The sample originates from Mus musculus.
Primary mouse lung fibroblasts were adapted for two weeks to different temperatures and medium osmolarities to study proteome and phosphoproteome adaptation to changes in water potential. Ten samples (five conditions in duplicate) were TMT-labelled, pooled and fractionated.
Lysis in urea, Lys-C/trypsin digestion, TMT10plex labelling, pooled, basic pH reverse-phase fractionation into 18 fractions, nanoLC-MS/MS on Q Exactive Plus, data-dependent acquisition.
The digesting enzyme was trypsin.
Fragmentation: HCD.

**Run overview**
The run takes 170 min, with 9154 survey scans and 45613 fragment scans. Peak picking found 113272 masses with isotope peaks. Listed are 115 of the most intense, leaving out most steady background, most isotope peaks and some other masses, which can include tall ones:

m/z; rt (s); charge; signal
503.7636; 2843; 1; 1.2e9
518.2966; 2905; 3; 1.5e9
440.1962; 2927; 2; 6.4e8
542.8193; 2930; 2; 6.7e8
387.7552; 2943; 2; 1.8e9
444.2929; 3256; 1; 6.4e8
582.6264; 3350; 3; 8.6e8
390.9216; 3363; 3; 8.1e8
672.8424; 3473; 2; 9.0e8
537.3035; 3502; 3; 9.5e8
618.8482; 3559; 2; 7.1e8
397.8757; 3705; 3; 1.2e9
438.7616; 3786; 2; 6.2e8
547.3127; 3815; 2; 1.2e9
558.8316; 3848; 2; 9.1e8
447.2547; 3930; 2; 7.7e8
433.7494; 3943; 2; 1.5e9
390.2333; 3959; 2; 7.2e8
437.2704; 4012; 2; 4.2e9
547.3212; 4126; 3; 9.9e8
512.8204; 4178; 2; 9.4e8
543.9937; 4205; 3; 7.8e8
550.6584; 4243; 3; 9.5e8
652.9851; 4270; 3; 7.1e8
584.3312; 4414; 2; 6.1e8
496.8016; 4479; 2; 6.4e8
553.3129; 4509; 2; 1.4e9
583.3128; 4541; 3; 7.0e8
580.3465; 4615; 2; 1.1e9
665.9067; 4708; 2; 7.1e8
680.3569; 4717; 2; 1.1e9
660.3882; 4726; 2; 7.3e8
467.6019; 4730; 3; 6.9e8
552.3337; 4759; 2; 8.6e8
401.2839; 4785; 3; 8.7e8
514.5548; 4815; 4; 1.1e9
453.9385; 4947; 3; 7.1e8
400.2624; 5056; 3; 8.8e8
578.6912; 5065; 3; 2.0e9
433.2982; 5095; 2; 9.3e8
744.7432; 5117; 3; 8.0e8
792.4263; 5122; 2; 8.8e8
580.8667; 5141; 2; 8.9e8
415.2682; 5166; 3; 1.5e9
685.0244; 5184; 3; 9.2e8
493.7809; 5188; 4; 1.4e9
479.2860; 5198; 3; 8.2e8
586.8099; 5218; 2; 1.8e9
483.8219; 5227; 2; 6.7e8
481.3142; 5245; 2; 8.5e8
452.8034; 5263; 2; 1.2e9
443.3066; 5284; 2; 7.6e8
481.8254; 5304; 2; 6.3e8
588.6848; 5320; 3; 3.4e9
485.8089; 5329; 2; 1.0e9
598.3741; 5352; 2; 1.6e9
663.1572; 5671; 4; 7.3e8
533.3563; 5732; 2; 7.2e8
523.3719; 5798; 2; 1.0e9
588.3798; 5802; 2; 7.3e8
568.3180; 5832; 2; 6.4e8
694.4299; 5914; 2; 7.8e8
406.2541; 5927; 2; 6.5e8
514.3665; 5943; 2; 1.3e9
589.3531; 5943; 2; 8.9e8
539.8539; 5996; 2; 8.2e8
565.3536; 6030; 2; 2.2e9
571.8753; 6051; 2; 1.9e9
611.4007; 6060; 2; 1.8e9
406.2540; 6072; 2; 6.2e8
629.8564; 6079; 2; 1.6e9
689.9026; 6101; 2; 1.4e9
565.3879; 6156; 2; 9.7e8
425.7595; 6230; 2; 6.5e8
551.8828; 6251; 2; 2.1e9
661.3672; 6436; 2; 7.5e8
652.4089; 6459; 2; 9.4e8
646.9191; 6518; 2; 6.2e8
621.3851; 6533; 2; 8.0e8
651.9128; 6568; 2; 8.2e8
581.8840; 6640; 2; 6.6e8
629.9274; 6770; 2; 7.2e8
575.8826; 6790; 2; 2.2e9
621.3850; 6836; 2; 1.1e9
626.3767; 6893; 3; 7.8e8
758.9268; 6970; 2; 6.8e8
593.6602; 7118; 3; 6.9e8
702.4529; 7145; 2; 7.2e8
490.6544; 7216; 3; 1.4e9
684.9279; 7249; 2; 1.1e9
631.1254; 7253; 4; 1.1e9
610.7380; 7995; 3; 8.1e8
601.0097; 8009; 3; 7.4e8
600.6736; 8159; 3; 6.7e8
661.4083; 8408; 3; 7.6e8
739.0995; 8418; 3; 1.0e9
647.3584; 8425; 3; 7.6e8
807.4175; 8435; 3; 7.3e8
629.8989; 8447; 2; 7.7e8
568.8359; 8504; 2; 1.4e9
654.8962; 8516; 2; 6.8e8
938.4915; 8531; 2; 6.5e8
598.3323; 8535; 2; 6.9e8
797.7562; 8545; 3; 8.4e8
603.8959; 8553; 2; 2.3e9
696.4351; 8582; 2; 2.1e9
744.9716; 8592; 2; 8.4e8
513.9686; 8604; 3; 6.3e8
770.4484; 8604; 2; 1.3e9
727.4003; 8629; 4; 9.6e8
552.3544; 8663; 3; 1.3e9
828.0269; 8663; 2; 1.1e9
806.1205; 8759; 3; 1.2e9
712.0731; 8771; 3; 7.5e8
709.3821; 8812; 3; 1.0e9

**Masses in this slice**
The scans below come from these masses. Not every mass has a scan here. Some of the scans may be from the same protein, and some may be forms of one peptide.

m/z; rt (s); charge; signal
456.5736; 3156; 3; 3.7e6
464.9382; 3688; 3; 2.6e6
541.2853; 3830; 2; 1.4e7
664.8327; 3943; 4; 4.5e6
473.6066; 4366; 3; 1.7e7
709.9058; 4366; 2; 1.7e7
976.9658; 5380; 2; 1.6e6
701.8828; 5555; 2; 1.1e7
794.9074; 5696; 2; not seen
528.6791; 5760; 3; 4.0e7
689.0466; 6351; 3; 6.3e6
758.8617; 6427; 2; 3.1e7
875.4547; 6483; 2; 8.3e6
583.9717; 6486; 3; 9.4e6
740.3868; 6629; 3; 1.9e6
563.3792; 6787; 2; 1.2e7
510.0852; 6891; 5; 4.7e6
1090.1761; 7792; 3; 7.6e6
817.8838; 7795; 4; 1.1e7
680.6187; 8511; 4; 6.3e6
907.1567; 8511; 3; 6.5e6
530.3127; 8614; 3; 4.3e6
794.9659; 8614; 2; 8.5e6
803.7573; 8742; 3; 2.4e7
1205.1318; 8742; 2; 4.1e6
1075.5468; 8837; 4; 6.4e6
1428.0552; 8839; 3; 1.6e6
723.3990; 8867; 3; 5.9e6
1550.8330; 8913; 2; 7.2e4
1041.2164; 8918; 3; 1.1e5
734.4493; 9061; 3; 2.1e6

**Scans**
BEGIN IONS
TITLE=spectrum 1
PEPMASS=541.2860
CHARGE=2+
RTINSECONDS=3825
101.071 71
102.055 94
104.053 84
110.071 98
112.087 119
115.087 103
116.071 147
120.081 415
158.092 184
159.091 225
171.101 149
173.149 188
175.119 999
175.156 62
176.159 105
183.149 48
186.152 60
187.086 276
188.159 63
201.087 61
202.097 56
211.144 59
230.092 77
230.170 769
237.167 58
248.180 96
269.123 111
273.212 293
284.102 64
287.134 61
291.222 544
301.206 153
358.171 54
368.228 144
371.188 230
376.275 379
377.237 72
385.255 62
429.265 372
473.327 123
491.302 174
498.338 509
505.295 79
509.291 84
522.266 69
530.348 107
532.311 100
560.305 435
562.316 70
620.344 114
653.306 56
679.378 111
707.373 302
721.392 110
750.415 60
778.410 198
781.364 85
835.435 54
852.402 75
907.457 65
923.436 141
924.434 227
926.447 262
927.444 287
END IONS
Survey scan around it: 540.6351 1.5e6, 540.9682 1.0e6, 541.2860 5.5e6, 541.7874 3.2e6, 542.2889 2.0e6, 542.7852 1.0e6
Peak identities: 101.071 -> imm. Q; 102.055 -> imm. E; 104.053 -> imm. M; 112.087 -> imm. R-NH3; 120.081 -> imm. F; 158.092 -> y1-NH3; 175.119 -> y1; 230.170 -> whole tag; 273.212 -> a1; 287.134 -> y2-NH3; 301.206 -> b1; 358.171 -> y3-NH3; 429.265 -> b2; 522.266 -> y4; 532.311 -> a3; 560.305 -> b3; 653.306 -> y5; 679.378 -> a4; 707.373 -> b4; 750.415 -> a5; 778.410 -> b5; 781.364 -> y6; 907.457 -> b6
Sequences that fit:
  [+229.1629]-AQMFAER (high, 99%)
Protein: Probable ATP-dependent RNA helicase DDX27 (Ddx27, Q921N6)

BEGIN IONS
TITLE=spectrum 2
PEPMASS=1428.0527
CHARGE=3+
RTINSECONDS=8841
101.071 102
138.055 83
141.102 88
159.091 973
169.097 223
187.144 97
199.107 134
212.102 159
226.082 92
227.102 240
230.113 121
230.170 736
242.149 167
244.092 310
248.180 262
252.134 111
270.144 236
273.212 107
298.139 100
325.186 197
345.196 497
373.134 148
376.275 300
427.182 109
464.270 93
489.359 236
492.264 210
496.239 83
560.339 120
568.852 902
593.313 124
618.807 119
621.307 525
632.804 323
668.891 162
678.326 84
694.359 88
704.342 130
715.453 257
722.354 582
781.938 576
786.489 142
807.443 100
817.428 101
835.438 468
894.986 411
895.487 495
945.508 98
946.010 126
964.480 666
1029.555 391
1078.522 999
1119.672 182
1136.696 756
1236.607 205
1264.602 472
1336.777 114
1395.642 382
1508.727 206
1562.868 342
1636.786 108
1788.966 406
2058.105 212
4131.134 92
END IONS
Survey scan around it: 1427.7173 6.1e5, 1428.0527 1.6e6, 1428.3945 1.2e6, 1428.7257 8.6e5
Peak identities: 101.071 -> imm. Q; 141.102 -> int. PA-CO; 159.091 -> imm. W; 169.097 -> int. PA; 199.107 -> int. TP; 212.102 -> int. QT-H2O; 226.082 -> int. EN-H2O; 227.102 -> int. EP; 230.113 -> int. QT; 230.170 -> whole tag; 242.149 -> int. LQ; 244.092 -> int. EN; 252.134 -> int. PAT-H2O; 270.144 -> int. PAT; 298.139 -> int. EPA; 345.196 -> b1; 373.134 -> int. NEE; 376.275 -> y1; 427.182 -> int. EEPA; 464.270 -> a2; 489.359 -> y2; 492.264 -> b2; 496.239 -> int. PATPE; 560.339 -> y8-NH3++; 568.852 -> y8++; 593.313 -> a3; 621.307 -> b3; 668.891 -> y10++; 694.359 -> a4; 704.342 -> b4-H2O; 715.453 -> y4; 722.354 -> b4; 781.938 -> y12++; 786.489 -> y5; 807.443 -> a5; 817.428 -> b5-H2O; 835.438 -> b5; 894.986 -> y14++; 895.487 -> y14++ iso1; 945.508 -> y15++; 946.010 -> y15++ iso1; 964.480 -> b6; 1029.555 -> y17++; 1078.522 -> b7; 1119.672 -> y8-NH3; 1136.696 -> y8; 1236.607 -> a8; 1264.602 -> b8; 1336.777 -> y10; 1395.642 -> b9; 1508.727 -> b10; 1562.868 -> y12; 1636.786 -> b11; 1788.966 -> y14; 2058.105 -> y17
Sequences that fit:
  [+229.1629]-DFETLENWMLQTLNEEPATPEPEAEPPRAPELK[+229.1629] picked at isotope +2 (fairly high, 95%)
Protein: Thioredoxin domain-containing protein 5 (Txndc5, Q91W90)

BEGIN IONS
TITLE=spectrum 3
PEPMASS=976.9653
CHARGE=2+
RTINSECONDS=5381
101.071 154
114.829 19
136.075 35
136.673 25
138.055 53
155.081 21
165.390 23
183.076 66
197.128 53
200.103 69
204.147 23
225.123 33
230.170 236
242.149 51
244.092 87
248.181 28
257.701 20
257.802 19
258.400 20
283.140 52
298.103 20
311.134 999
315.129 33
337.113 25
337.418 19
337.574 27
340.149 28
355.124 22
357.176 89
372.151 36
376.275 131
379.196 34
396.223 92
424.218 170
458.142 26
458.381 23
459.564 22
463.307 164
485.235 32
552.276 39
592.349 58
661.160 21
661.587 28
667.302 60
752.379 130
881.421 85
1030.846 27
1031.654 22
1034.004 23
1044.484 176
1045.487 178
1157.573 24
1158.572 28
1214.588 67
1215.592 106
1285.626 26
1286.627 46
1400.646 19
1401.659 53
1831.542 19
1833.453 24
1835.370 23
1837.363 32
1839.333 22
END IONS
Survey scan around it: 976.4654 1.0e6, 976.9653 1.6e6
Peak identities: no ion series assigned
Sequences that fit: no reliable match

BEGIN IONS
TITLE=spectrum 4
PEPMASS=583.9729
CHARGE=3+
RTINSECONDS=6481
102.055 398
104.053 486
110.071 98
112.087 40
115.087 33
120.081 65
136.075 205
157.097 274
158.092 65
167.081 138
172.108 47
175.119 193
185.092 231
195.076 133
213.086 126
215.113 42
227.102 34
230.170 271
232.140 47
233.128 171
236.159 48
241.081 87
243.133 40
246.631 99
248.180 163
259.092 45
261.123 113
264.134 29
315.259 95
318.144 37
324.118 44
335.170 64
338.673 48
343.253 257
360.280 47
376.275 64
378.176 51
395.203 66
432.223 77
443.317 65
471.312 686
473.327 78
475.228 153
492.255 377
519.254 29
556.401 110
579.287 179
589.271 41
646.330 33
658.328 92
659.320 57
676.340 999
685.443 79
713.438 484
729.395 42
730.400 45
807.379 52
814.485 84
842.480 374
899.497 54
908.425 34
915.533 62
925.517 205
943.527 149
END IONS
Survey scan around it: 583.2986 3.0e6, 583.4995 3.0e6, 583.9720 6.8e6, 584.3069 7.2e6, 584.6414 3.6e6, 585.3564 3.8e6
Peak identities: 102.055 -> imm. E; 104.053 -> imm. M; 112.087 -> imm. R-NH3; 136.075 -> imm. Y; 157.097 -> int. PS-CO; 158.092 -> y1-NH3; 167.081 -> int. PS-H2O; 175.119 -> y1; 185.092 -> int. PS; 215.113 -> y2-NH3; 230.170 -> whole tag; 232.140 -> y2; 233.128 -> int. PY-CO; 241.081 -> int. EE-H2O; 243.133 -> int. LE; 246.631 -> y4++; 259.092 -> int. EE; 261.123 -> int. PY; 315.259 -> a1; 318.144 -> int. PYG; 338.673 -> y6++; 343.253 -> b1; 378.176 -> y3-NH3; 395.203 -> y3; 443.317 -> a2; 471.312 -> b2; 475.228 -> y4-NH3; 492.255 -> y4; 556.401 -> a3; 579.287 -> y5; 658.328 -> y6-H2O; 676.340 -> y6; 685.443 -> a4; 713.438 -> b4; 807.379 -> y7; 814.485 -> a5; 842.480 -> b5; 908.425 -> y8; 915.533 -> a6; 925.517 -> b6-H2O; 943.527 -> b6
Sequences that fit:
  [+229.1629]-LQLEETMPSPYGR (high, 99%)
Protein: DNA topoisomerase 2-beta (Top2b, Q64511)

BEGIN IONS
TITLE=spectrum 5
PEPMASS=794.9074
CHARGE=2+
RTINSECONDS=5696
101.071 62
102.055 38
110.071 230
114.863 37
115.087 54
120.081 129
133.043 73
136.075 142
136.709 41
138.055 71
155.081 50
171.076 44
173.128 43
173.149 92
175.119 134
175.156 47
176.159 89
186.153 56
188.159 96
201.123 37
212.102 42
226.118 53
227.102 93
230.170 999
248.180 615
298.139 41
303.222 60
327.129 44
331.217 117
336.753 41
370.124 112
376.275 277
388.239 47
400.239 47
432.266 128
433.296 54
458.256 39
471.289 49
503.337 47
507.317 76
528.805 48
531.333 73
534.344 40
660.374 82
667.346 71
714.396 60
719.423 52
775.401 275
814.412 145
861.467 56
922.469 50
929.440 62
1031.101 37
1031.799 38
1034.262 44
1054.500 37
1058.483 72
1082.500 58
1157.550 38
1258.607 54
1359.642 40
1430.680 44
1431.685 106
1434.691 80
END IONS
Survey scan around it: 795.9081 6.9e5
Peak identities: 102.055 -> imm. E; 120.081 -> imm. F; 133.043 -> imm. C(cam); 230.170 -> whole tag; 303.222 -> a1; 331.217 -> b1; 376.275 -> y1; 432.266 -> b2; 503.337 -> a3; 507.317 -> y2; 531.333 -> b3; 660.374 -> b4; 667.346 -> y3; 775.401 -> b5; 814.412 -> y4; 922.469 -> b6; 929.440 -> y5; 1054.500 -> a7; 1058.483 -> y6; 1082.500 -> b7; 1157.550 -> y7; 1258.607 -> y8
Sequences that fit:
  [+229.1629]-TTVEDFC[+57.0215]MK[+229.1629] (high, 99%)
Protein: Developmentally-regulated GTP-binding protein 1 (Drg1, P32233)

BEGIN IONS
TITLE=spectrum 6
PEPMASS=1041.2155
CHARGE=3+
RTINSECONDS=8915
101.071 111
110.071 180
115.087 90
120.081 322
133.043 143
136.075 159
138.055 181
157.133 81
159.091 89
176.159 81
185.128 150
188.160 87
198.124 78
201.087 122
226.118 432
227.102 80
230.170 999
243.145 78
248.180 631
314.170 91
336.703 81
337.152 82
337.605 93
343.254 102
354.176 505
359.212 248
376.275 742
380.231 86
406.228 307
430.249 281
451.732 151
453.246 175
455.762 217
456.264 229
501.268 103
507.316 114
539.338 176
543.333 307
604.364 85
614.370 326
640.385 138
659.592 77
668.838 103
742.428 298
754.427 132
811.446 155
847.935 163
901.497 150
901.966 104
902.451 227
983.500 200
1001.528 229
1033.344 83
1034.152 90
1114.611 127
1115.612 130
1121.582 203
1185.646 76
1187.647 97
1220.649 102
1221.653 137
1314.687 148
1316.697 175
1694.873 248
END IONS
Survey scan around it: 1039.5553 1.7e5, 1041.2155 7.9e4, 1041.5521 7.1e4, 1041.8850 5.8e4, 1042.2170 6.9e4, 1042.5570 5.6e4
Peak identities: no ion series assigned
Sequences that fit: not identified

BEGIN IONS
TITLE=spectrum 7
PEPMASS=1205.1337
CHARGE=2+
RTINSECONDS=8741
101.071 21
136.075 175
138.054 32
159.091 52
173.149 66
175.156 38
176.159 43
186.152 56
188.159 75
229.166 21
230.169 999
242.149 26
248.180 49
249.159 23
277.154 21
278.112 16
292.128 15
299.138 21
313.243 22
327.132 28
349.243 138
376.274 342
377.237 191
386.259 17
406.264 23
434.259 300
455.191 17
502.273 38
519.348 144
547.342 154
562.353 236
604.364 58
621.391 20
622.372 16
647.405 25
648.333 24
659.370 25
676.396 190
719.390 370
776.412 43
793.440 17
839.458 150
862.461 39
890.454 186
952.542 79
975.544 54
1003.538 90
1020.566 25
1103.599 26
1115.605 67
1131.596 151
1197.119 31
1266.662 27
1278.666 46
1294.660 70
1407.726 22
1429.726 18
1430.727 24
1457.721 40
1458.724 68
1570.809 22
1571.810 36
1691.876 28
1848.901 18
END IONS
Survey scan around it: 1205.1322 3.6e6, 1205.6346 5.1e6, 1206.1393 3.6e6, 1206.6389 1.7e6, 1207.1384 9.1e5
Peak identities: 101.071 -> imm. Q; 136.075 -> imm. Y; 159.091 -> imm. W; 230.169 -> whole tag; 242.149 -> int. LQ; 249.159 -> int. YL-CO; 277.154 -> int. YL; 278.112 -> int. YN; 292.128 -> int. QY; 299.138 -> int. YY-CO; 327.132 -> int. YY; 349.243 -> a1; 376.274 -> y1; 377.237 -> b1; 406.264 -> a2; 434.259 -> b2; 455.191 -> int. QYY; 519.348 -> a3; 547.342 -> b3; 562.353 -> y2; 604.364 -> b4; 659.370 -> y3-NH3; 676.396 -> y3; 719.390 -> b5; 776.412 -> b6; 839.458 -> y4; 862.461 -> a7; 890.454 -> b7; 952.542 -> y5; 975.544 -> a8; 1003.538 -> b8; 1103.599 -> a9; 1115.605 -> y6; 1131.596 -> b9; 1266.662 -> a10; 1278.666 -> y7; 1294.660 -> b10; 1429.726 -> a11; 1430.727 -> a11 iso1; 1457.721 -> b11; 1458.724 -> b11 iso1; 1570.809 -> b12; 1571.810 -> b12 iso1
Sequences that fit:
  [+229.1629]-FGIGDGNLQYYLYNWK[+229.1629] (high, 99%)
Protein: Glycylpeptide N-tetradecanoyltransferase 1 (Nmt1, O70310)

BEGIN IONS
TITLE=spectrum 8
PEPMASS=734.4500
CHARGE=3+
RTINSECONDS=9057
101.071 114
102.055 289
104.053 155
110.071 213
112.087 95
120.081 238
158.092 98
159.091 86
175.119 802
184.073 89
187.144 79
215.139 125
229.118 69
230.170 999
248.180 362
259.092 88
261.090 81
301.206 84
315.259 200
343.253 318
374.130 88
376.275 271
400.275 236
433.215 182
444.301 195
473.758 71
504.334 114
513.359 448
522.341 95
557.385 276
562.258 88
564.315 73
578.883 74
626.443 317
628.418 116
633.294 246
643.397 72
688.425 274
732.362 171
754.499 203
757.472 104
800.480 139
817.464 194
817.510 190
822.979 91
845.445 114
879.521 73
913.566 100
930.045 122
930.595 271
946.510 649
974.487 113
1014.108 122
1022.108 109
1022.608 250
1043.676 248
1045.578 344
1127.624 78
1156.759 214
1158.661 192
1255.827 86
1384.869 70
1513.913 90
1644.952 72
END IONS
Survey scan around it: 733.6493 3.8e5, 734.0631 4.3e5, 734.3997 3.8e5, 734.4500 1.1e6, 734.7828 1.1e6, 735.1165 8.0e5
Peak identities: 102.055 -> imm. E; 104.053 -> imm. M; 112.087 -> imm. R-NH3; 158.092 -> y1-NH3; 175.119 -> y1; 187.144 -> int. TL-CO; 215.139 -> int. TL; 229.118 -> int. EV; 230.170 -> whole tag; 259.092 -> int. EE; 261.090 -> int. ME; 315.259 -> a1; 343.253 -> b1; 444.301 -> b2; 522.341 -> y7++; 557.385 -> b3; 578.883 -> y8++; 628.418 -> y9++; 643.397 -> int. GLK[+229.1629]D; 688.425 -> b4; 800.480 -> y5-NH3; 817.464 -> b5; 817.510 -> y5; 822.979 -> y12++; 879.521 -> y13++; 913.566 -> y6-NH3; 930.045 -> y14++; 930.595 -> y6; 946.510 -> b6; 1014.108 -> b14++; 1043.676 -> y7; 1045.578 -> b7; 1156.759 -> y8; 1158.661 -> b8; 1255.827 -> y9; 1384.869 -> y10; 1513.913 -> y11; 1644.952 -> y12
Sequences that fit:
  [+229.1629]-LTLMEEVLLLGLK[+229.1629]DR (high, 99%)
Protein: Golgi phosphoprotein 3 (Golph3, Q9CRA5)

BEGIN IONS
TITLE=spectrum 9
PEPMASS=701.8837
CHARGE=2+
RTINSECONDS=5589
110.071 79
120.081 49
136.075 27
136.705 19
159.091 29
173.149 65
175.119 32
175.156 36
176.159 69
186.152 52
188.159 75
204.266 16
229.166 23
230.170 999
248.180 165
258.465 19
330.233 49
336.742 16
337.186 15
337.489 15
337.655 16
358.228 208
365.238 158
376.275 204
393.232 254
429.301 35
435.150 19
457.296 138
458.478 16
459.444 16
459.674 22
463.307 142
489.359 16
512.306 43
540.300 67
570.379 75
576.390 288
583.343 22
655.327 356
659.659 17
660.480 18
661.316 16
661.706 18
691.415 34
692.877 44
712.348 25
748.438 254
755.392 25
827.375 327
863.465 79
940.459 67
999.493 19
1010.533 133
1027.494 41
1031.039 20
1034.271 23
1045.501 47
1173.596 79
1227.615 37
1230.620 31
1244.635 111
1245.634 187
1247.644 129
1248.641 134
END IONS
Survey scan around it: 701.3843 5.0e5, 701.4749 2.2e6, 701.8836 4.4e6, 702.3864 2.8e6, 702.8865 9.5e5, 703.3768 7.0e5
Peak identities: 120.081 -> imm. F; 136.075 -> imm. Y; 230.170 -> whole tag; 365.238 -> a1; 376.275 -> y1; 393.232 -> b1; 435.150 -> int. FDGD; 463.307 -> y2; 512.306 -> a2; 540.300 -> b2; 576.390 -> y3; 655.327 -> b3; 691.415 -> y4; 692.877 -> parent-H2O++; 712.348 -> b4; 748.438 -> y5; 827.375 -> b5; 863.465 -> y6; 940.459 -> b6; 999.493 -> a7; 1010.533 -> y7; 1027.494 -> b7
Sequences that fit:
  [+229.1629]-YFDGDLSK[+229.1629] (high, 99%)
Protein: Glucosamine-6-phosphate deaminase 2 (Gnpda2, Q9CRC9)

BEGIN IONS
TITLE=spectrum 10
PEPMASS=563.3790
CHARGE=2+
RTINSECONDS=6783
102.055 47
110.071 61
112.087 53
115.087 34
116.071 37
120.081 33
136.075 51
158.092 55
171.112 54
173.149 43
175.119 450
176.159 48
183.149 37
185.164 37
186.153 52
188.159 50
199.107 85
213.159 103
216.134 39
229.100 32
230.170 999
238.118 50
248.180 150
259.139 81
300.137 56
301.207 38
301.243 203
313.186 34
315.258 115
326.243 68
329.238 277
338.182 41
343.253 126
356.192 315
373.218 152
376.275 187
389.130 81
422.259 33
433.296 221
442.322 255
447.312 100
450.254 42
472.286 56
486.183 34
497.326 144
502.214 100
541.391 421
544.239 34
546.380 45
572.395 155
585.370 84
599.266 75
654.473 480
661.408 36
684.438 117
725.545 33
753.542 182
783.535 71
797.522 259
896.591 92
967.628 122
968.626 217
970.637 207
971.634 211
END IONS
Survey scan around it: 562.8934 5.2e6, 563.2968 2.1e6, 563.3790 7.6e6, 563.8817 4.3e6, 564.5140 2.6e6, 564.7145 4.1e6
Peak identities: 112.087 -> imm. R-NH3; 158.092 -> y1-NH3; 171.112 -> int. PT-CO; 175.119 -> y1; 185.164 -> int. LV-CO; 199.107 -> int. PT; 213.159 -> int. LV; 230.170 -> whole tag; 259.139 -> y2-NH3; 301.243 -> a1; 326.243 -> int. LVL; 329.238 -> b1; 356.192 -> y3-NH3; 373.218 -> y3; 442.322 -> b2; 472.286 -> y4; 541.391 -> b3; 585.370 -> y5; 654.473 -> b4; 684.438 -> y6; 725.545 -> a5; 753.542 -> b5; 797.522 -> y7
Sequences that fit:
  [+229.1629]-VLVLVPTR (high, 99%)
Protein: Probable ATP-dependent RNA helicase DDX27 (Ddx27, Q921N6)

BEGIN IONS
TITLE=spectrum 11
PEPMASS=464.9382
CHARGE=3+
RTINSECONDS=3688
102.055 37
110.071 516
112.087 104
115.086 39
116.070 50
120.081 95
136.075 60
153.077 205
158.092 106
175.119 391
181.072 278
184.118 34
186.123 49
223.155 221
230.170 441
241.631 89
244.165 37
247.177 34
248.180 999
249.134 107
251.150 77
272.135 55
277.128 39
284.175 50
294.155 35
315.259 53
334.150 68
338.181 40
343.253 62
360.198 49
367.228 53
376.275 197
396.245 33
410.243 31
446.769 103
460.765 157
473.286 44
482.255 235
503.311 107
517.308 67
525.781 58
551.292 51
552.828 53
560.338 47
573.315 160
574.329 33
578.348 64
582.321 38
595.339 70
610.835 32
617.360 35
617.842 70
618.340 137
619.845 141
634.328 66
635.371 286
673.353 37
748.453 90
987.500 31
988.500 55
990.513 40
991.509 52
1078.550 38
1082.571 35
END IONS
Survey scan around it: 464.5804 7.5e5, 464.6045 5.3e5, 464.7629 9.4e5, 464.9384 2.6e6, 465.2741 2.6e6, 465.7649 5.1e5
Peak identities: 102.055 -> imm. E; 112.087 -> imm. R-NH3; 136.075 -> imm. Y; 158.092 -> y1-NH3; 175.119 -> y1; 230.170 -> whole tag; 315.259 -> a1; 343.253 -> b1; 360.198 -> y3; 525.781 -> y9++
Sequences that fit:
  [+229.1629]-LYELLATQGR (very low, 35%)
  [+229.1629]-ELERQMK[+229.1629] picked at isotope +1 (very low, 25%)
The fragments do not clearly separate these candidates.
Protein: PAXIP1 associated glutamate rich protein 1A (Pagr1a, A0A0U1RQA9), if the peptide is right

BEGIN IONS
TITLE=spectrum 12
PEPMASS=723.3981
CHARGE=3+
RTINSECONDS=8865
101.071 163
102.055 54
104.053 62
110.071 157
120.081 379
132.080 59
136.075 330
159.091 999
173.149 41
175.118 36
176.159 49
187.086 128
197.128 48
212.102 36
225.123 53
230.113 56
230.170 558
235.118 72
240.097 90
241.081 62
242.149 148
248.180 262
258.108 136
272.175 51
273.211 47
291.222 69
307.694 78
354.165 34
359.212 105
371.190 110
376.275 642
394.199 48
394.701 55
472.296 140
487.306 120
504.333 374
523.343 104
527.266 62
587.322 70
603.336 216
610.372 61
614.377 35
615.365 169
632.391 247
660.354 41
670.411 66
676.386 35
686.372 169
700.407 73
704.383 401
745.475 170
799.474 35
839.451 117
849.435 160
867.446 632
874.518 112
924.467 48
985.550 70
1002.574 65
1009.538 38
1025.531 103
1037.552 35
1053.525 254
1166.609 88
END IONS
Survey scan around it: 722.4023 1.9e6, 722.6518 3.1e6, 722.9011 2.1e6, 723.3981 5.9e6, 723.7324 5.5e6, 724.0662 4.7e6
Peak identities: 101.071 -> imm. Q; 102.055 -> imm. E; 104.053 -> imm. M; 136.075 -> imm. Y; 159.091 -> imm. W; 230.113 -> int. QE-CO; 230.170 -> whole tag; 240.097 -> int. QE-H2O; 242.149 -> int. LQ; 258.108 -> int. QE; 359.212 -> b1; 371.190 -> int. LQE; 376.275 -> y1; 472.296 -> b2; 487.306 -> y2-NH3; 504.333 -> y2; 603.336 -> b3; 614.377 -> y3-H2O; 615.365 -> y3-NH3; 632.391 -> y3; 676.386 -> a4; 686.372 -> b4-H2O; 704.383 -> b4; 745.475 -> y4; 839.451 -> a5; 849.435 -> b5-H2O; 867.446 -> b5; 874.518 -> y5; 985.550 -> y6-NH3; 1002.574 -> y6; 1025.531 -> a6; 1053.525 -> b6; 1166.609 -> b7
Sequences that fit:
  [+229.1629]-ELMTYWLQELQQK[+229.1629] (high, 99%)
Protein: TBC1 domain family member 2B (Tbc1d2b, Q3U0J8)

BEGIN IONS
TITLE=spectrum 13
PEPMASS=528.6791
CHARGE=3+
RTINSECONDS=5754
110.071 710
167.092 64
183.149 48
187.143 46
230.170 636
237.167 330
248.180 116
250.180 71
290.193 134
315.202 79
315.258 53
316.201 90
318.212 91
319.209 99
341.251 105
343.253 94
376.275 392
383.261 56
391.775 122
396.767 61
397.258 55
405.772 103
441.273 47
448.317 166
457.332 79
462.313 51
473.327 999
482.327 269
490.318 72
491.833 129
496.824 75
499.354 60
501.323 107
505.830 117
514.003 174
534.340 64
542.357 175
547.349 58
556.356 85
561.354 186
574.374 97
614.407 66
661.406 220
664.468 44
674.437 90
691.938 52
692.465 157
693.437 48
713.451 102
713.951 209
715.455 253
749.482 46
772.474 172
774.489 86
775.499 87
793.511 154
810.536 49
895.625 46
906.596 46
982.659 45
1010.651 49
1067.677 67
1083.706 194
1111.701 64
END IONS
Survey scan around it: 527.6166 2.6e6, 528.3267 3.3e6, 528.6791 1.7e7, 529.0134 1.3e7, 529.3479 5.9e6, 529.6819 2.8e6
Peak identities: 230.170 -> whole tag; 237.167 -> y2++; 250.180 -> b2++; 290.193 -> b3-NH3++; 315.258 -> a1; 343.253 -> b1; 376.275 -> y1; 396.767 -> b5-H2O++; 397.258 -> b5-NH3++; 405.772 -> b5++; 462.313 -> b6++; 473.327 -> y2; 482.327 -> b2-NH3; 496.824 -> b7-H2O++; 499.354 -> b2; 505.830 -> b7++; 534.340 -> y8-H2O++; 547.349 -> b8-H2O++; 556.356 -> b8++; 574.374 -> y3; 661.406 -> y4; 692.465 -> b4-NH3; 774.489 -> y5; 793.511 -> b5-NH3; 810.536 -> b5; 906.596 -> b6-NH3; 982.659 -> a7; 1010.651 -> b7; 1083.706 -> a8; 1111.701 -> b8
Sequences that fit:
  [+229.1629]-LRPLTLSTPK[+229.1629] (fairly high, 90%)

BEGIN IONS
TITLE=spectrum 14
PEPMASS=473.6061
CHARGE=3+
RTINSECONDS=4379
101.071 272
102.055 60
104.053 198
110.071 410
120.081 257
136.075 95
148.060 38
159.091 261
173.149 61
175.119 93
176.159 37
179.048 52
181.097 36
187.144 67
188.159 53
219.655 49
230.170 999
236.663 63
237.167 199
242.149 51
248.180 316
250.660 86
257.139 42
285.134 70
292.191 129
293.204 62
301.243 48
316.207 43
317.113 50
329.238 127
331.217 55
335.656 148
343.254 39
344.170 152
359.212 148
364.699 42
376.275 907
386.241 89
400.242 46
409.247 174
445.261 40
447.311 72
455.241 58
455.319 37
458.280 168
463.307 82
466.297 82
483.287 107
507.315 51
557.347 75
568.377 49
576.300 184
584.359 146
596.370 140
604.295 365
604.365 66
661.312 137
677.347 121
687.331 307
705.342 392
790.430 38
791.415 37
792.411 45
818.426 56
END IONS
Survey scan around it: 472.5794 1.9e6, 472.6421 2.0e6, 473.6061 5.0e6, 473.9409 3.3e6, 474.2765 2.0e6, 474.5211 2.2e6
Peak identities: 101.071 -> imm. Q; 102.055 -> imm. E; 104.053 -> imm. M; 230.170 -> whole tag; 237.167 -> y2++; 331.217 -> a1; 359.212 -> b1; 376.275 -> y1; 445.261 -> a2; 455.241 -> b2-H2O; 455.319 -> y2-H2O; 576.300 -> a3; 584.359 -> y3-NH3; 604.295 -> b3; 677.347 -> a4; 687.331 -> b4-H2O; 705.342 -> b4; 790.430 -> a5; 818.426 -> b5
Sequences that fit:
  [+229.1629]-ENMTLQPK[+229.1629] (high, 99%)
Protein: DNA topoisomerase 2-beta (Top2b, Q64511)

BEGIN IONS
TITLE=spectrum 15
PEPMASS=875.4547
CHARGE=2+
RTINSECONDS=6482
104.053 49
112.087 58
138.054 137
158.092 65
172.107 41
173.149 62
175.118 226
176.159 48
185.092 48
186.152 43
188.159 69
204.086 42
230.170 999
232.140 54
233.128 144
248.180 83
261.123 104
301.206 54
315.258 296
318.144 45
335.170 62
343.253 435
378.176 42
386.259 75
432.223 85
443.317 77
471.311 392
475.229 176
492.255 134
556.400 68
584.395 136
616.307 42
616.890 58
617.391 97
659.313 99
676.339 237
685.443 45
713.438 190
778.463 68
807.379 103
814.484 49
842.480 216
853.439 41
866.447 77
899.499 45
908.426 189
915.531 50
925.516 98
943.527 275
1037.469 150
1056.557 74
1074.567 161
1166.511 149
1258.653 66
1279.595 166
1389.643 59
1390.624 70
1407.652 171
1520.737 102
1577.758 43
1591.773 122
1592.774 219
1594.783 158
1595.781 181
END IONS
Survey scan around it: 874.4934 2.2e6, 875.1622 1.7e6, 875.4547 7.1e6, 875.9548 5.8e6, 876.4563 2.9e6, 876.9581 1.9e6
Same neutral mass as scan 4, at another charge and at about the same time. Recurring here: that scan's b5, b6, y1, y2, y4, y6, y7 and y8.
Peak identities: 104.053 -> imm. M; 112.087 -> imm. R-NH3; 158.092 -> y1-NH3; 175.118 -> y1; 185.092 -> int. PS; 230.170 -> whole tag; 232.140 -> y2; 233.128 -> int. PY-CO; 261.123 -> int. PY; 315.258 -> a1; 318.144 -> int. PYG; 343.253 -> b1; 378.176 -> y3-NH3; 443.317 -> a2; 471.311 -> b2; 475.229 -> y4-NH3; 492.255 -> y4; 556.400 -> a3; 584.395 -> b3; 659.313 -> y6-NH3; 676.339 -> y6; 685.443 -> a4; 713.438 -> b4; 807.379 -> y7; 814.484 -> a5; 842.480 -> b5; 866.447 -> parent-H2O++; 908.426 -> y8; 915.531 -> a6; 925.516 -> b6-H2O; 943.527 -> b6; 1037.469 -> y9; 1056.557 -> b7-H2O; 1074.567 -> b7; 1166.511 -> y10; 1258.653 -> b9; 1279.595 -> y11; 1389.643 -> y12-H2O; 1390.624 -> y12-NH3; 1407.652 -> y12
Sequences that fit:
  [+229.1629]-LQLEETMPSPYGR (high, 99%)
Protein: DNA topoisomerase 2-beta (Top2b, Q64511)

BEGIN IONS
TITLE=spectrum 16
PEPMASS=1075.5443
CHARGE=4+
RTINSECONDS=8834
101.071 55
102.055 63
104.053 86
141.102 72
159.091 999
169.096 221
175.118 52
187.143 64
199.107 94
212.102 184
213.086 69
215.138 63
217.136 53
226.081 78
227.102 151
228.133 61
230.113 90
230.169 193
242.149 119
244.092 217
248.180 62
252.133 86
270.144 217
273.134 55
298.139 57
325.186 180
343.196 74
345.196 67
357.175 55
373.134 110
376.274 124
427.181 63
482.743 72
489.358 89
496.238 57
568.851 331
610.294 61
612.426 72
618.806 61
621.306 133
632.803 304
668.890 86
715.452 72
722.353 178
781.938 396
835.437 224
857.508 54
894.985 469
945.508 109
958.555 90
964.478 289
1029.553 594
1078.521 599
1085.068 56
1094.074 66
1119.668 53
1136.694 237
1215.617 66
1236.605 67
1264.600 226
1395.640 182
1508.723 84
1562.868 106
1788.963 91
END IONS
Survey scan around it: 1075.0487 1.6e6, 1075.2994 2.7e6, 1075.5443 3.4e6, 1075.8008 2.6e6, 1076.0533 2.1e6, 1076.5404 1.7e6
Peak identities: 101.071 -> imm. Q; 102.055 -> imm. E; 104.053 -> imm. M; 141.102 -> int. PA-CO; 159.091 -> imm. W; 169.096 -> int. PA; 187.143 -> int. TL-CO; 199.107 -> int. TP; 212.102 -> int. QT-H2O; 215.138 -> int. TL; 226.081 -> int. EN-H2O; 227.102 -> int. EP; 228.133 -> int. LN; 230.113 -> int. QT; 230.169 -> whole tag; 242.149 -> int. LQ; 244.092 -> int. EN; 252.133 -> int. PAT-H2O; 270.144 -> int. PAT; 298.139 -> int. EPA; 325.186 -> int. LQT-H2O; 343.196 -> int. LQT; 345.196 -> b1; 357.175 -> int. LEN; 373.134 -> int. NEE; 376.274 -> y1; 427.181 -> int. EEPA; 489.358 -> y2; 496.238 -> int. PATPE; 568.851 -> y8++; 621.306 -> b3; 668.890 -> y10++; 715.452 -> y4; 722.353 -> b4; 781.938 -> y12++; 835.437 -> b5; 894.985 -> y14++; 945.508 -> y15++; 964.478 -> b6; 1029.553 -> y17++; 1078.521 -> b7; 1085.068 -> y18-H2O++; 1094.074 -> y18++; 1119.668 -> y8-NH3; 1136.694 -> y8; 1215.617 -> y20++; 1236.605 -> a8; 1264.600 -> b8; 1562.868 -> y12; 1788.963 -> y14
Sequences that fit:
  [+229.1629]-DFETLENWM[+15.9949]LQTLNEEPATPEPEAEPPRAPELK[+229.1629] picked at isotope +3 (fairly high, 90%)
  [+229.1629]-DFETLENWMLQTLNEEP[+15.9949]ATPEPEAEPPRAPELK[+229.1629] picked at isotope +3 (very low, 5%)
Too few site-determining ions to place the modification firmly.
Protein: Thioredoxin domain-containing protein 5 (Txndc5, Q91W90)

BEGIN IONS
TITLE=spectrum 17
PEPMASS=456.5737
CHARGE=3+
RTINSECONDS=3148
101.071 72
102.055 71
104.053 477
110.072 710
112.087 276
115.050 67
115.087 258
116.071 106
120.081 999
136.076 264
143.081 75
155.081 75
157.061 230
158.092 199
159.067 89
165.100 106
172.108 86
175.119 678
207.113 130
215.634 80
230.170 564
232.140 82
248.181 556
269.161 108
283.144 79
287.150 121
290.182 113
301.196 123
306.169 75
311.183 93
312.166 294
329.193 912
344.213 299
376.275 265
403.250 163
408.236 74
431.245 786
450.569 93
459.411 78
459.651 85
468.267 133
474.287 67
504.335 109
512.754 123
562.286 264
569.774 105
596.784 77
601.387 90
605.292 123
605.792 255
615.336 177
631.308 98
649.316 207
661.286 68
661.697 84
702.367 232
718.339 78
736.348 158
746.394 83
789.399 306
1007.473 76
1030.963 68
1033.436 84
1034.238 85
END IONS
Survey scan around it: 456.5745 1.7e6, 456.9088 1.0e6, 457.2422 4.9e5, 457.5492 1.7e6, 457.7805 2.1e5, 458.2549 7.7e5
Peak identities: 104.053 -> imm. M; 112.087 -> imm. R-NH3; 120.081 -> imm. F; 155.081 -> int. PG; 158.092 -> y1-NH3; 165.100 -> y3++; 175.119 -> y1; 230.170 -> whole tag; 232.140 -> y2; 311.183 -> y3-H2O; 312.166 -> y3-NH3; 329.193 -> y3; 344.213 -> b1; 403.250 -> a2; 431.245 -> b2; 450.569 -> parent-H2O+++; 468.267 -> y4-NH3; 512.754 -> y9++; 562.286 -> b3; 615.336 -> y5-NH3; 631.308 -> b4-H2O; 649.316 -> b4; 702.367 -> y6-NH3; 718.339 -> b5-H2O; 736.348 -> b5; 789.399 -> y7-NH3; 1007.473 -> y9-NH3
Sequences that fit:
  [+229.1629]-NSMSSFRPGR (high, 99%)
Protein: TBC1 domain family member 2B (Tbc1d2b, Q3U0J8)

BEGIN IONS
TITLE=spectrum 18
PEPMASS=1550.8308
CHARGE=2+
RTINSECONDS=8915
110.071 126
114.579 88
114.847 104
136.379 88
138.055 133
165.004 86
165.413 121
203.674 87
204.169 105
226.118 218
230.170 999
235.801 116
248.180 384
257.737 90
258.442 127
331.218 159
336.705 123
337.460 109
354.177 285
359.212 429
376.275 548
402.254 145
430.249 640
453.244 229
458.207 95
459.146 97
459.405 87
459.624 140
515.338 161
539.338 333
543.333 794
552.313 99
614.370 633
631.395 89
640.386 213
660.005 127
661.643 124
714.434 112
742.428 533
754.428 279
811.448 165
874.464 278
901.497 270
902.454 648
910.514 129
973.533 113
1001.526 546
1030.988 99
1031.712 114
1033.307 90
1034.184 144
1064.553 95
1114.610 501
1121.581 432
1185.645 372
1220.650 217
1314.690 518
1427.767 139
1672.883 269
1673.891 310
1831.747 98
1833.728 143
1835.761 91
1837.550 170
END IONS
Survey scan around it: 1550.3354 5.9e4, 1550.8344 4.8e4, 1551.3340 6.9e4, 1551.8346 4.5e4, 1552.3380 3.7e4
Peak identities: 226.118 -> int. PQ; 230.170 -> whole tag; 331.218 -> a1; 354.177 -> int. PQQ; 359.212 -> b1; 376.275 -> y1; 402.254 -> a2; 430.249 -> b2; 453.244 -> int. PQQV; 515.338 -> a3; 539.338 -> y2; 543.333 -> b3; 552.313 -> int. PQQVV; 614.370 -> b4; 640.386 -> y3; 714.434 -> a5; 742.428 -> b5; 754.428 -> y4; 874.464 -> a6; 901.497 -> y5; 902.454 -> b6; 973.533 -> a7; 1001.526 -> b7; 1064.553 -> y6; 1114.610 -> b8; 1121.581 -> y7; 1185.645 -> b9; 1220.650 -> y8; 1314.690 -> b10; 1427.767 -> b11; 1672.883 -> y12; 1673.891 -> y12 iso1
Sequences that fit:
  [+229.1629]-EALAQC[+57.0215]VLAEIPQQVVGYFNTYK[+229.1629] picked at isotope +1 (high, 99%)
Protein: Copine-3 (Cpne3, Q8BT60)

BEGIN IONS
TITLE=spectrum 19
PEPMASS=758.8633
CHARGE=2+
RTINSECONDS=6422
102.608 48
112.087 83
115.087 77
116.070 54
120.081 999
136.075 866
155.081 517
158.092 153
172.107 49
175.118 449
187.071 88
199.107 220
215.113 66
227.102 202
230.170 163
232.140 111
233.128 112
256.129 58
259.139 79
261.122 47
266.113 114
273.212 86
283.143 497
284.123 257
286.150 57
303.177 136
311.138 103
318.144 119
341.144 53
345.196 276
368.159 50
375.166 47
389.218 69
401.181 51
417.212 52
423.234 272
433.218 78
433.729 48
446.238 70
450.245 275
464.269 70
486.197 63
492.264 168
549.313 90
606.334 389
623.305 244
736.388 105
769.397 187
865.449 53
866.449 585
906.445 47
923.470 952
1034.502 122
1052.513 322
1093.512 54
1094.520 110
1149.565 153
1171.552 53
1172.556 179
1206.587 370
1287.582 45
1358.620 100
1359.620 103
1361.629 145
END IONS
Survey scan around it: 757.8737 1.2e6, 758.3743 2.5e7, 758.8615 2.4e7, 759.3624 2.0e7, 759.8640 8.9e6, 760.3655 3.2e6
Peak identities: 112.087 -> imm. R-NH3; 120.081 -> imm. F; 158.092 -> y1-NH3; 175.118 -> y1; 230.170 -> whole tag; 259.139 -> y2-NH3; 318.144 -> y6-NH3++; 345.196 -> b1; 423.234 -> y3; 464.269 -> a2; 492.264 -> b2; 623.305 -> b3; 736.388 -> b4
Sequences that fit:
  [+229.1629]-DFMIQ[+0.9840]GGDFTR (low, 55%)
  [+229.1629]-DFMIQGGDFTR picked at isotope +1 (low, 40%)
A deamidated peptide is hard to tell from a heavier isotope of the unmodified one.
Protein: Peptidyl-prolyl cis-trans isomerase B (Ppib, P24369)

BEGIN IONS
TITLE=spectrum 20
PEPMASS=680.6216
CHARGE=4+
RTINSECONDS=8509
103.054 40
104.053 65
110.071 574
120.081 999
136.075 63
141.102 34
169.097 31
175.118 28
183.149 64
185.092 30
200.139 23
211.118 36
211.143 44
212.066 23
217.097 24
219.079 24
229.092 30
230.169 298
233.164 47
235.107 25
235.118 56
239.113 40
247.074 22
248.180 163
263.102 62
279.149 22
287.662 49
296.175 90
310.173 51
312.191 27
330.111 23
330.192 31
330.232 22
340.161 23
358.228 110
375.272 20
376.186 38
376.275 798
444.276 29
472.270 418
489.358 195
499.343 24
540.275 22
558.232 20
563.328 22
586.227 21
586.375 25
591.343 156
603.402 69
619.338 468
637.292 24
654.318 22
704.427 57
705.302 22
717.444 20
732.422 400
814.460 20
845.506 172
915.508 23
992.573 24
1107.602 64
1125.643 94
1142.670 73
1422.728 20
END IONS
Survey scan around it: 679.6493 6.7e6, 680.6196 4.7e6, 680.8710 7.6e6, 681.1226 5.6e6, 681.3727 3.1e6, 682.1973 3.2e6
Peak identities: 104.053 -> imm. M; 110.071 -> imm. H; 120.081 -> imm. F; 183.149 -> int. PL-CO; 211.118 -> int. TH-CO; 211.143 -> int. PL; 219.079 -> int. DM-CO; 229.092 -> int. NN; 230.169 -> whole tag; 235.107 -> int. FD-CO; 235.118 -> int. HP; 239.113 -> int. TH; 247.074 -> int. DM; 263.102 -> int. FD; 312.191 -> int. PLT; 330.232 -> a1; 340.161 -> int. TTH; 358.228 -> b1; 376.186 -> int. LFD; 376.275 -> y1; 444.276 -> a2; 472.270 -> b2; 489.358 -> y2; 540.275 -> int. PLTNN; 563.328 -> y8-NH3++; 586.375 -> y3-NH3; 591.343 -> a3; 603.402 -> y3; 619.338 -> b3; 654.318 -> int. PLTNNN; 704.427 -> a4; 717.444 -> y4; 732.422 -> b4; 814.460 -> y5-NH3; 845.506 -> b5; 915.508 -> y6-NH3; 992.573 -> b6; 1107.602 -> b7; 1125.643 -> y8-NH3; 1142.670 -> y8; 1422.728 -> b10-H2O
Sequences that fit:
  [+229.1629]-QNFLLFDMTTHPLTNNNIK[+229.1629] (high, 99%)
Protein: Golgi phosphoprotein 3 (Golph3, Q9CRA5)

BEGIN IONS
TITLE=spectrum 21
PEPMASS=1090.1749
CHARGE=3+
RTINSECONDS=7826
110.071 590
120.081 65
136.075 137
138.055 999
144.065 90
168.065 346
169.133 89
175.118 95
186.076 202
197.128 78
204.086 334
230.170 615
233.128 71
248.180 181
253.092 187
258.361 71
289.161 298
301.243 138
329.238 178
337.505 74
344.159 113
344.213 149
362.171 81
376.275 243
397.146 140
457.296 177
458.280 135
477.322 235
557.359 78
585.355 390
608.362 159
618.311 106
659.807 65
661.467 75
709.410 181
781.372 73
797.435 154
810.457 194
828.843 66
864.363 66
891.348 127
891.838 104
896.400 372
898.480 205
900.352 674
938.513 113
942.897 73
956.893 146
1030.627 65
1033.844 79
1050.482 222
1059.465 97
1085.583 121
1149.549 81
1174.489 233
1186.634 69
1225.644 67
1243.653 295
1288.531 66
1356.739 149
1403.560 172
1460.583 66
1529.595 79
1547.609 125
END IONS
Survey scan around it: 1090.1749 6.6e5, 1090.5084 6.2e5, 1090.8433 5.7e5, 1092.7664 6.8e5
Peak identities: 110.071 -> imm. H; 120.081 -> imm. F; 136.075 -> imm. Y; 230.170 -> whole tag; 253.092 -> int. HD; 301.243 -> a1; 329.238 -> b1; 376.275 -> y1; 397.146 -> int. DGSH; 458.280 -> b2; 477.322 -> y2; 608.362 -> y3; 618.311 -> b3; 709.410 -> y4; 781.372 -> b4; 810.457 -> y5; 891.348 -> b13-H2O++; 891.838 -> b13-NH3++; 896.400 -> b5; 900.352 -> b13++; 938.513 -> y6; 956.893 -> b14++; 1059.465 -> b6; 1085.583 -> y7; 1174.489 -> b7; 1186.634 -> y8; 1225.644 -> y9-H2O; 1243.653 -> y9; 1288.531 -> b8; 1356.739 -> y10; 1403.560 -> b9; 1460.583 -> b10; 1529.595 -> b11-H2O; 1547.609 -> b11
Sequences that fit:
  [+229.1629]-VEC[+57.0215]YDYDNDGSHDLIGTFQTTMTK[+229.1629] (high, 99%)
Protein: Copine-3 (Cpne3, Q8BT60)

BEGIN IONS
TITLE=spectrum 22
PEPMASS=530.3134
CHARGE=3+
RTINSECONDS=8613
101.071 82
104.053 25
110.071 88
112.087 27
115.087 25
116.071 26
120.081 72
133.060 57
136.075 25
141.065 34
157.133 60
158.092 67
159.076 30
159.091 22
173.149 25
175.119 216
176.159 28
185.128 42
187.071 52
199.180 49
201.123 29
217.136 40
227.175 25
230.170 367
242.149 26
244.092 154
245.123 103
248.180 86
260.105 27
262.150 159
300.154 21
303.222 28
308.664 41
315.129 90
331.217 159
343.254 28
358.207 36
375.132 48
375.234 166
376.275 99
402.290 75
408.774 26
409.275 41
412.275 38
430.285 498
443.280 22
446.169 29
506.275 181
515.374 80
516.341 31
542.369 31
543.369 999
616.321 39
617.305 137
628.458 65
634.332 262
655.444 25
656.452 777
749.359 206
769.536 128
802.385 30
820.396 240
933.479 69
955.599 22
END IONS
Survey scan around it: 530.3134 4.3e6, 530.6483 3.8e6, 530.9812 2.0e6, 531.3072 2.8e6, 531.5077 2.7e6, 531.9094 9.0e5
Peak identities: 101.071 -> imm. Q; 104.053 -> imm. M; 112.087 -> imm. R-NH3; 157.133 -> int. LA-CO; 158.092 -> y1-NH3; 159.076 -> int. AD-CO; 175.119 -> y1; 185.128 -> int. LA; 187.071 -> int. AD; 199.180 -> int. LL-CO; 201.123 -> int. IS; 227.175 -> int. LL; 230.170 -> whole tag; 244.092 -> int. DQ; 245.123 -> y2-NH3; 260.105 -> int. QM; 262.150 -> y2; 300.154 -> int. LAD; 303.222 -> a1; 308.664 -> y5-H2O++; 315.129 -> int. ADQ; 331.217 -> b1; 358.207 -> y3-NH3; 375.132 -> int. DQM; 375.234 -> y3; 402.290 -> a2; 412.275 -> b2-H2O; 430.285 -> b2; 446.169 -> int. ADQM; 506.275 -> y4; 515.374 -> a3; 543.369 -> b3; 616.321 -> y5-H2O; 617.305 -> y5-NH3; 628.458 -> a4; 634.332 -> y5; 656.452 -> b4; 749.359 -> y6; 769.536 -> b5; 802.385 -> y7-H2O; 820.396 -> y7; 933.479 -> y8; 955.599 -> b7
Sequences that fit:
  [+229.1629]-TVLLLADQMISR (high, 99%)
Protein: Casein kinase I isoform delta (Csnk1d, Q9DC28) (or a close relative)

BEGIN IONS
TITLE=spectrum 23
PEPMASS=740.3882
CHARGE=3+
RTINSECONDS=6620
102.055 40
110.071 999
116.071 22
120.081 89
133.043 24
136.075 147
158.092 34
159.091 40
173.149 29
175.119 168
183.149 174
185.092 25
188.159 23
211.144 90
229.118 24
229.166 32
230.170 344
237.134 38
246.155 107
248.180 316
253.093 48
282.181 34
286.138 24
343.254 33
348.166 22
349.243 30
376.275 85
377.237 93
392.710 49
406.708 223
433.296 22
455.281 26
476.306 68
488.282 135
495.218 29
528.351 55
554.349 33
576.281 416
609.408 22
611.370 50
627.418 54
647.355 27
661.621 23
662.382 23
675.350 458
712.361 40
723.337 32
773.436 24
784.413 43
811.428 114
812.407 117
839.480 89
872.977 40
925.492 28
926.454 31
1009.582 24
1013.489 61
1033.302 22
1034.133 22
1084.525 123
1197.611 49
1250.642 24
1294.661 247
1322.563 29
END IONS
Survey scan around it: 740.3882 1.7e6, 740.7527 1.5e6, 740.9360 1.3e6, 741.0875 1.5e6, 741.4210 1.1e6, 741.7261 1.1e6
Peak identities: 110.071 -> imm. H; 120.081 -> imm. F; 158.092 -> y1-NH3; 175.119 -> y1; 183.149 -> int. LP-CO; 211.144 -> int. LP; 230.170 -> whole tag; 237.134 -> int. VH; 282.181 -> int. PIA; 406.708 -> b6++; 576.281 -> b4; 647.355 -> b11++; 675.350 -> b5; 712.361 -> y6; 784.413 -> a6; 811.428 -> y7; 812.407 -> b6; 925.492 -> b7; 926.454 -> y8; 1013.489 -> y9; 1084.525 -> y10; 1197.611 -> y11; 1294.661 -> y12
Sequences that fit:
  [+229.1629]-SSGDVHLPIASDVSTFTTR (high, 99%)
Protein: Phosphatidylinositol-binding clathrin assembly protein (Picalm, Q7M6Y3)

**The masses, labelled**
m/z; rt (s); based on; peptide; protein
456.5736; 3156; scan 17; [+229.1629]-NSMSSFRPGR; Tbc1d2b
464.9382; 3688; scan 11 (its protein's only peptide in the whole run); [+229.1629]-LYELLATQGR (only a guess); Pagr1a, if the peptide is right (rests on one peptide)
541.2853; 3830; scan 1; [+229.1629]-AQMFAER; Ddx27
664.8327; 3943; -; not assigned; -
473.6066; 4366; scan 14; [+229.1629]-ENMTLQPK[+229.1629]; Top2b
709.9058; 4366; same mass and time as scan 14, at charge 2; [+229.1629]-ENMTLQPK[+229.1629]; Top2b
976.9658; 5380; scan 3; not assigned; -
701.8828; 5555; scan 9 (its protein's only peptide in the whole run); [+229.1629]-YFDGDLSK[+229.1629]; Gnpda2 (rests on one peptide)
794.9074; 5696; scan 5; [+229.1629]-TTVEDFC[+57.0215]MK[+229.1629]; Drg1
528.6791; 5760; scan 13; [+229.1629]-LRPLTLSTPK[+229.1629]; -
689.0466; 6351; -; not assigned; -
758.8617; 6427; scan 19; [+229.1629]-DFMIQ[+0.9840]GGDFTR (uncertain); Ppib
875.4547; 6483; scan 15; [+229.1629]-LQLEETMPSPYGR; Top2b
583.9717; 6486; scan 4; [+229.1629]-LQLEETMPSPYGR; Top2b
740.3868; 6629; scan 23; [+229.1629]-SSGDVHLPIASDVSTFTTR; Picalm
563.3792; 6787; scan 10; [+229.1629]-VLVLVPTR; Ddx27
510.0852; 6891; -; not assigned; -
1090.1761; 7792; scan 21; [+229.1629]-VEC[+57.0215]YDYDNDGSHDLIGTFQTTMTK[+229.1629]; Cpne3
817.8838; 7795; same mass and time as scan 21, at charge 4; [+229.1629]-VEC[+57.0215]YDYDNDGSHDLIGTFQTTMTK[+229.1629]; Cpne3
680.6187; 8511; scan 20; [+229.1629]-QNFLLFDMTTHPLTNNNIK[+229.1629]; Golph3
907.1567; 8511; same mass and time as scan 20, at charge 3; [+229.1629]-QNFLLFDMTTHPLTNNNIK[+229.1629]; Golph3
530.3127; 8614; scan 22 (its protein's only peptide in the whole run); [+229.1629]-TVLLLADQMISR; Csnk1d (or a close relative) (rests on one peptide)
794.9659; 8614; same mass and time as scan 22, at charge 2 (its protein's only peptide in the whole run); [+229.1629]-TVLLLADQMISR; Csnk1d (or a close relative) (rests on one peptide)
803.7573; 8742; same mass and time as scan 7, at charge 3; [+229.1629]-FGIGDGNLQYYLYNWK[+229.1629]; Nmt1
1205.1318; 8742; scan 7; [+229.1629]-FGIGDGNLQYYLYNWK[+229.1629]; Nmt1
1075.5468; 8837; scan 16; [+229.1629]-DFETLENWM[+15.9949]LQTLNEEPATPEPEAEPPRAPELK[+229.1629] picked at isotope +3 (site uncertain); Txndc5
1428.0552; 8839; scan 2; [+229.1629]-DFETLENWMLQTLNEEPATPEPEAEPPRAPELK[+229.1629] picked at isotope +2; Txndc5
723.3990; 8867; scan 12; [+229.1629]-ELMTYWLQELQQK[+229.1629]; Tbc1d2b
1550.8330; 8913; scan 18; [+229.1629]-EALAQC[+57.0215]VLAEIPQQVVGYFNTYK[+229.1629] picked at isotope +1; Cpne3
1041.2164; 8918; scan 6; not assigned; -
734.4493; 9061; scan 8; [+229.1629]-LTLMEEVLLLGLK[+229.1629]DR; Golph3

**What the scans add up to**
- Scans 1 and 10: 2 peptides of Probable ATP-dependent RNA helicase DDX27 (Ddx27, Q921N6). These scans cover residues 258-265 and 673-679 of its 760 residues.
- Scans 4, 14 and 15: 2 peptides of DNA topoisomerase 2-beta (Top2b, Q64511). These scans cover residues 388-395 and 1216-1228 of its 1612 residues.
- Scans 8 and 20: 2 peptides of Golgi phosphoprotein 3 (Golph3, Q9CRA5). These scans cover residues 60-74 and 192-210 of its 298 residues.
- Scans 12 and 17: 2 peptides of TBC1 domain family member 2B (Tbc1d2b, Q3U0J8). These scans cover residues 125-137 and 229-238 of its 965 residues.
- Scans 18 and 21: 2 peptides of Copine-3 (Cpne3, Q8BT60). These scans cover residues 212-235 and 501-523 of its 533 residues.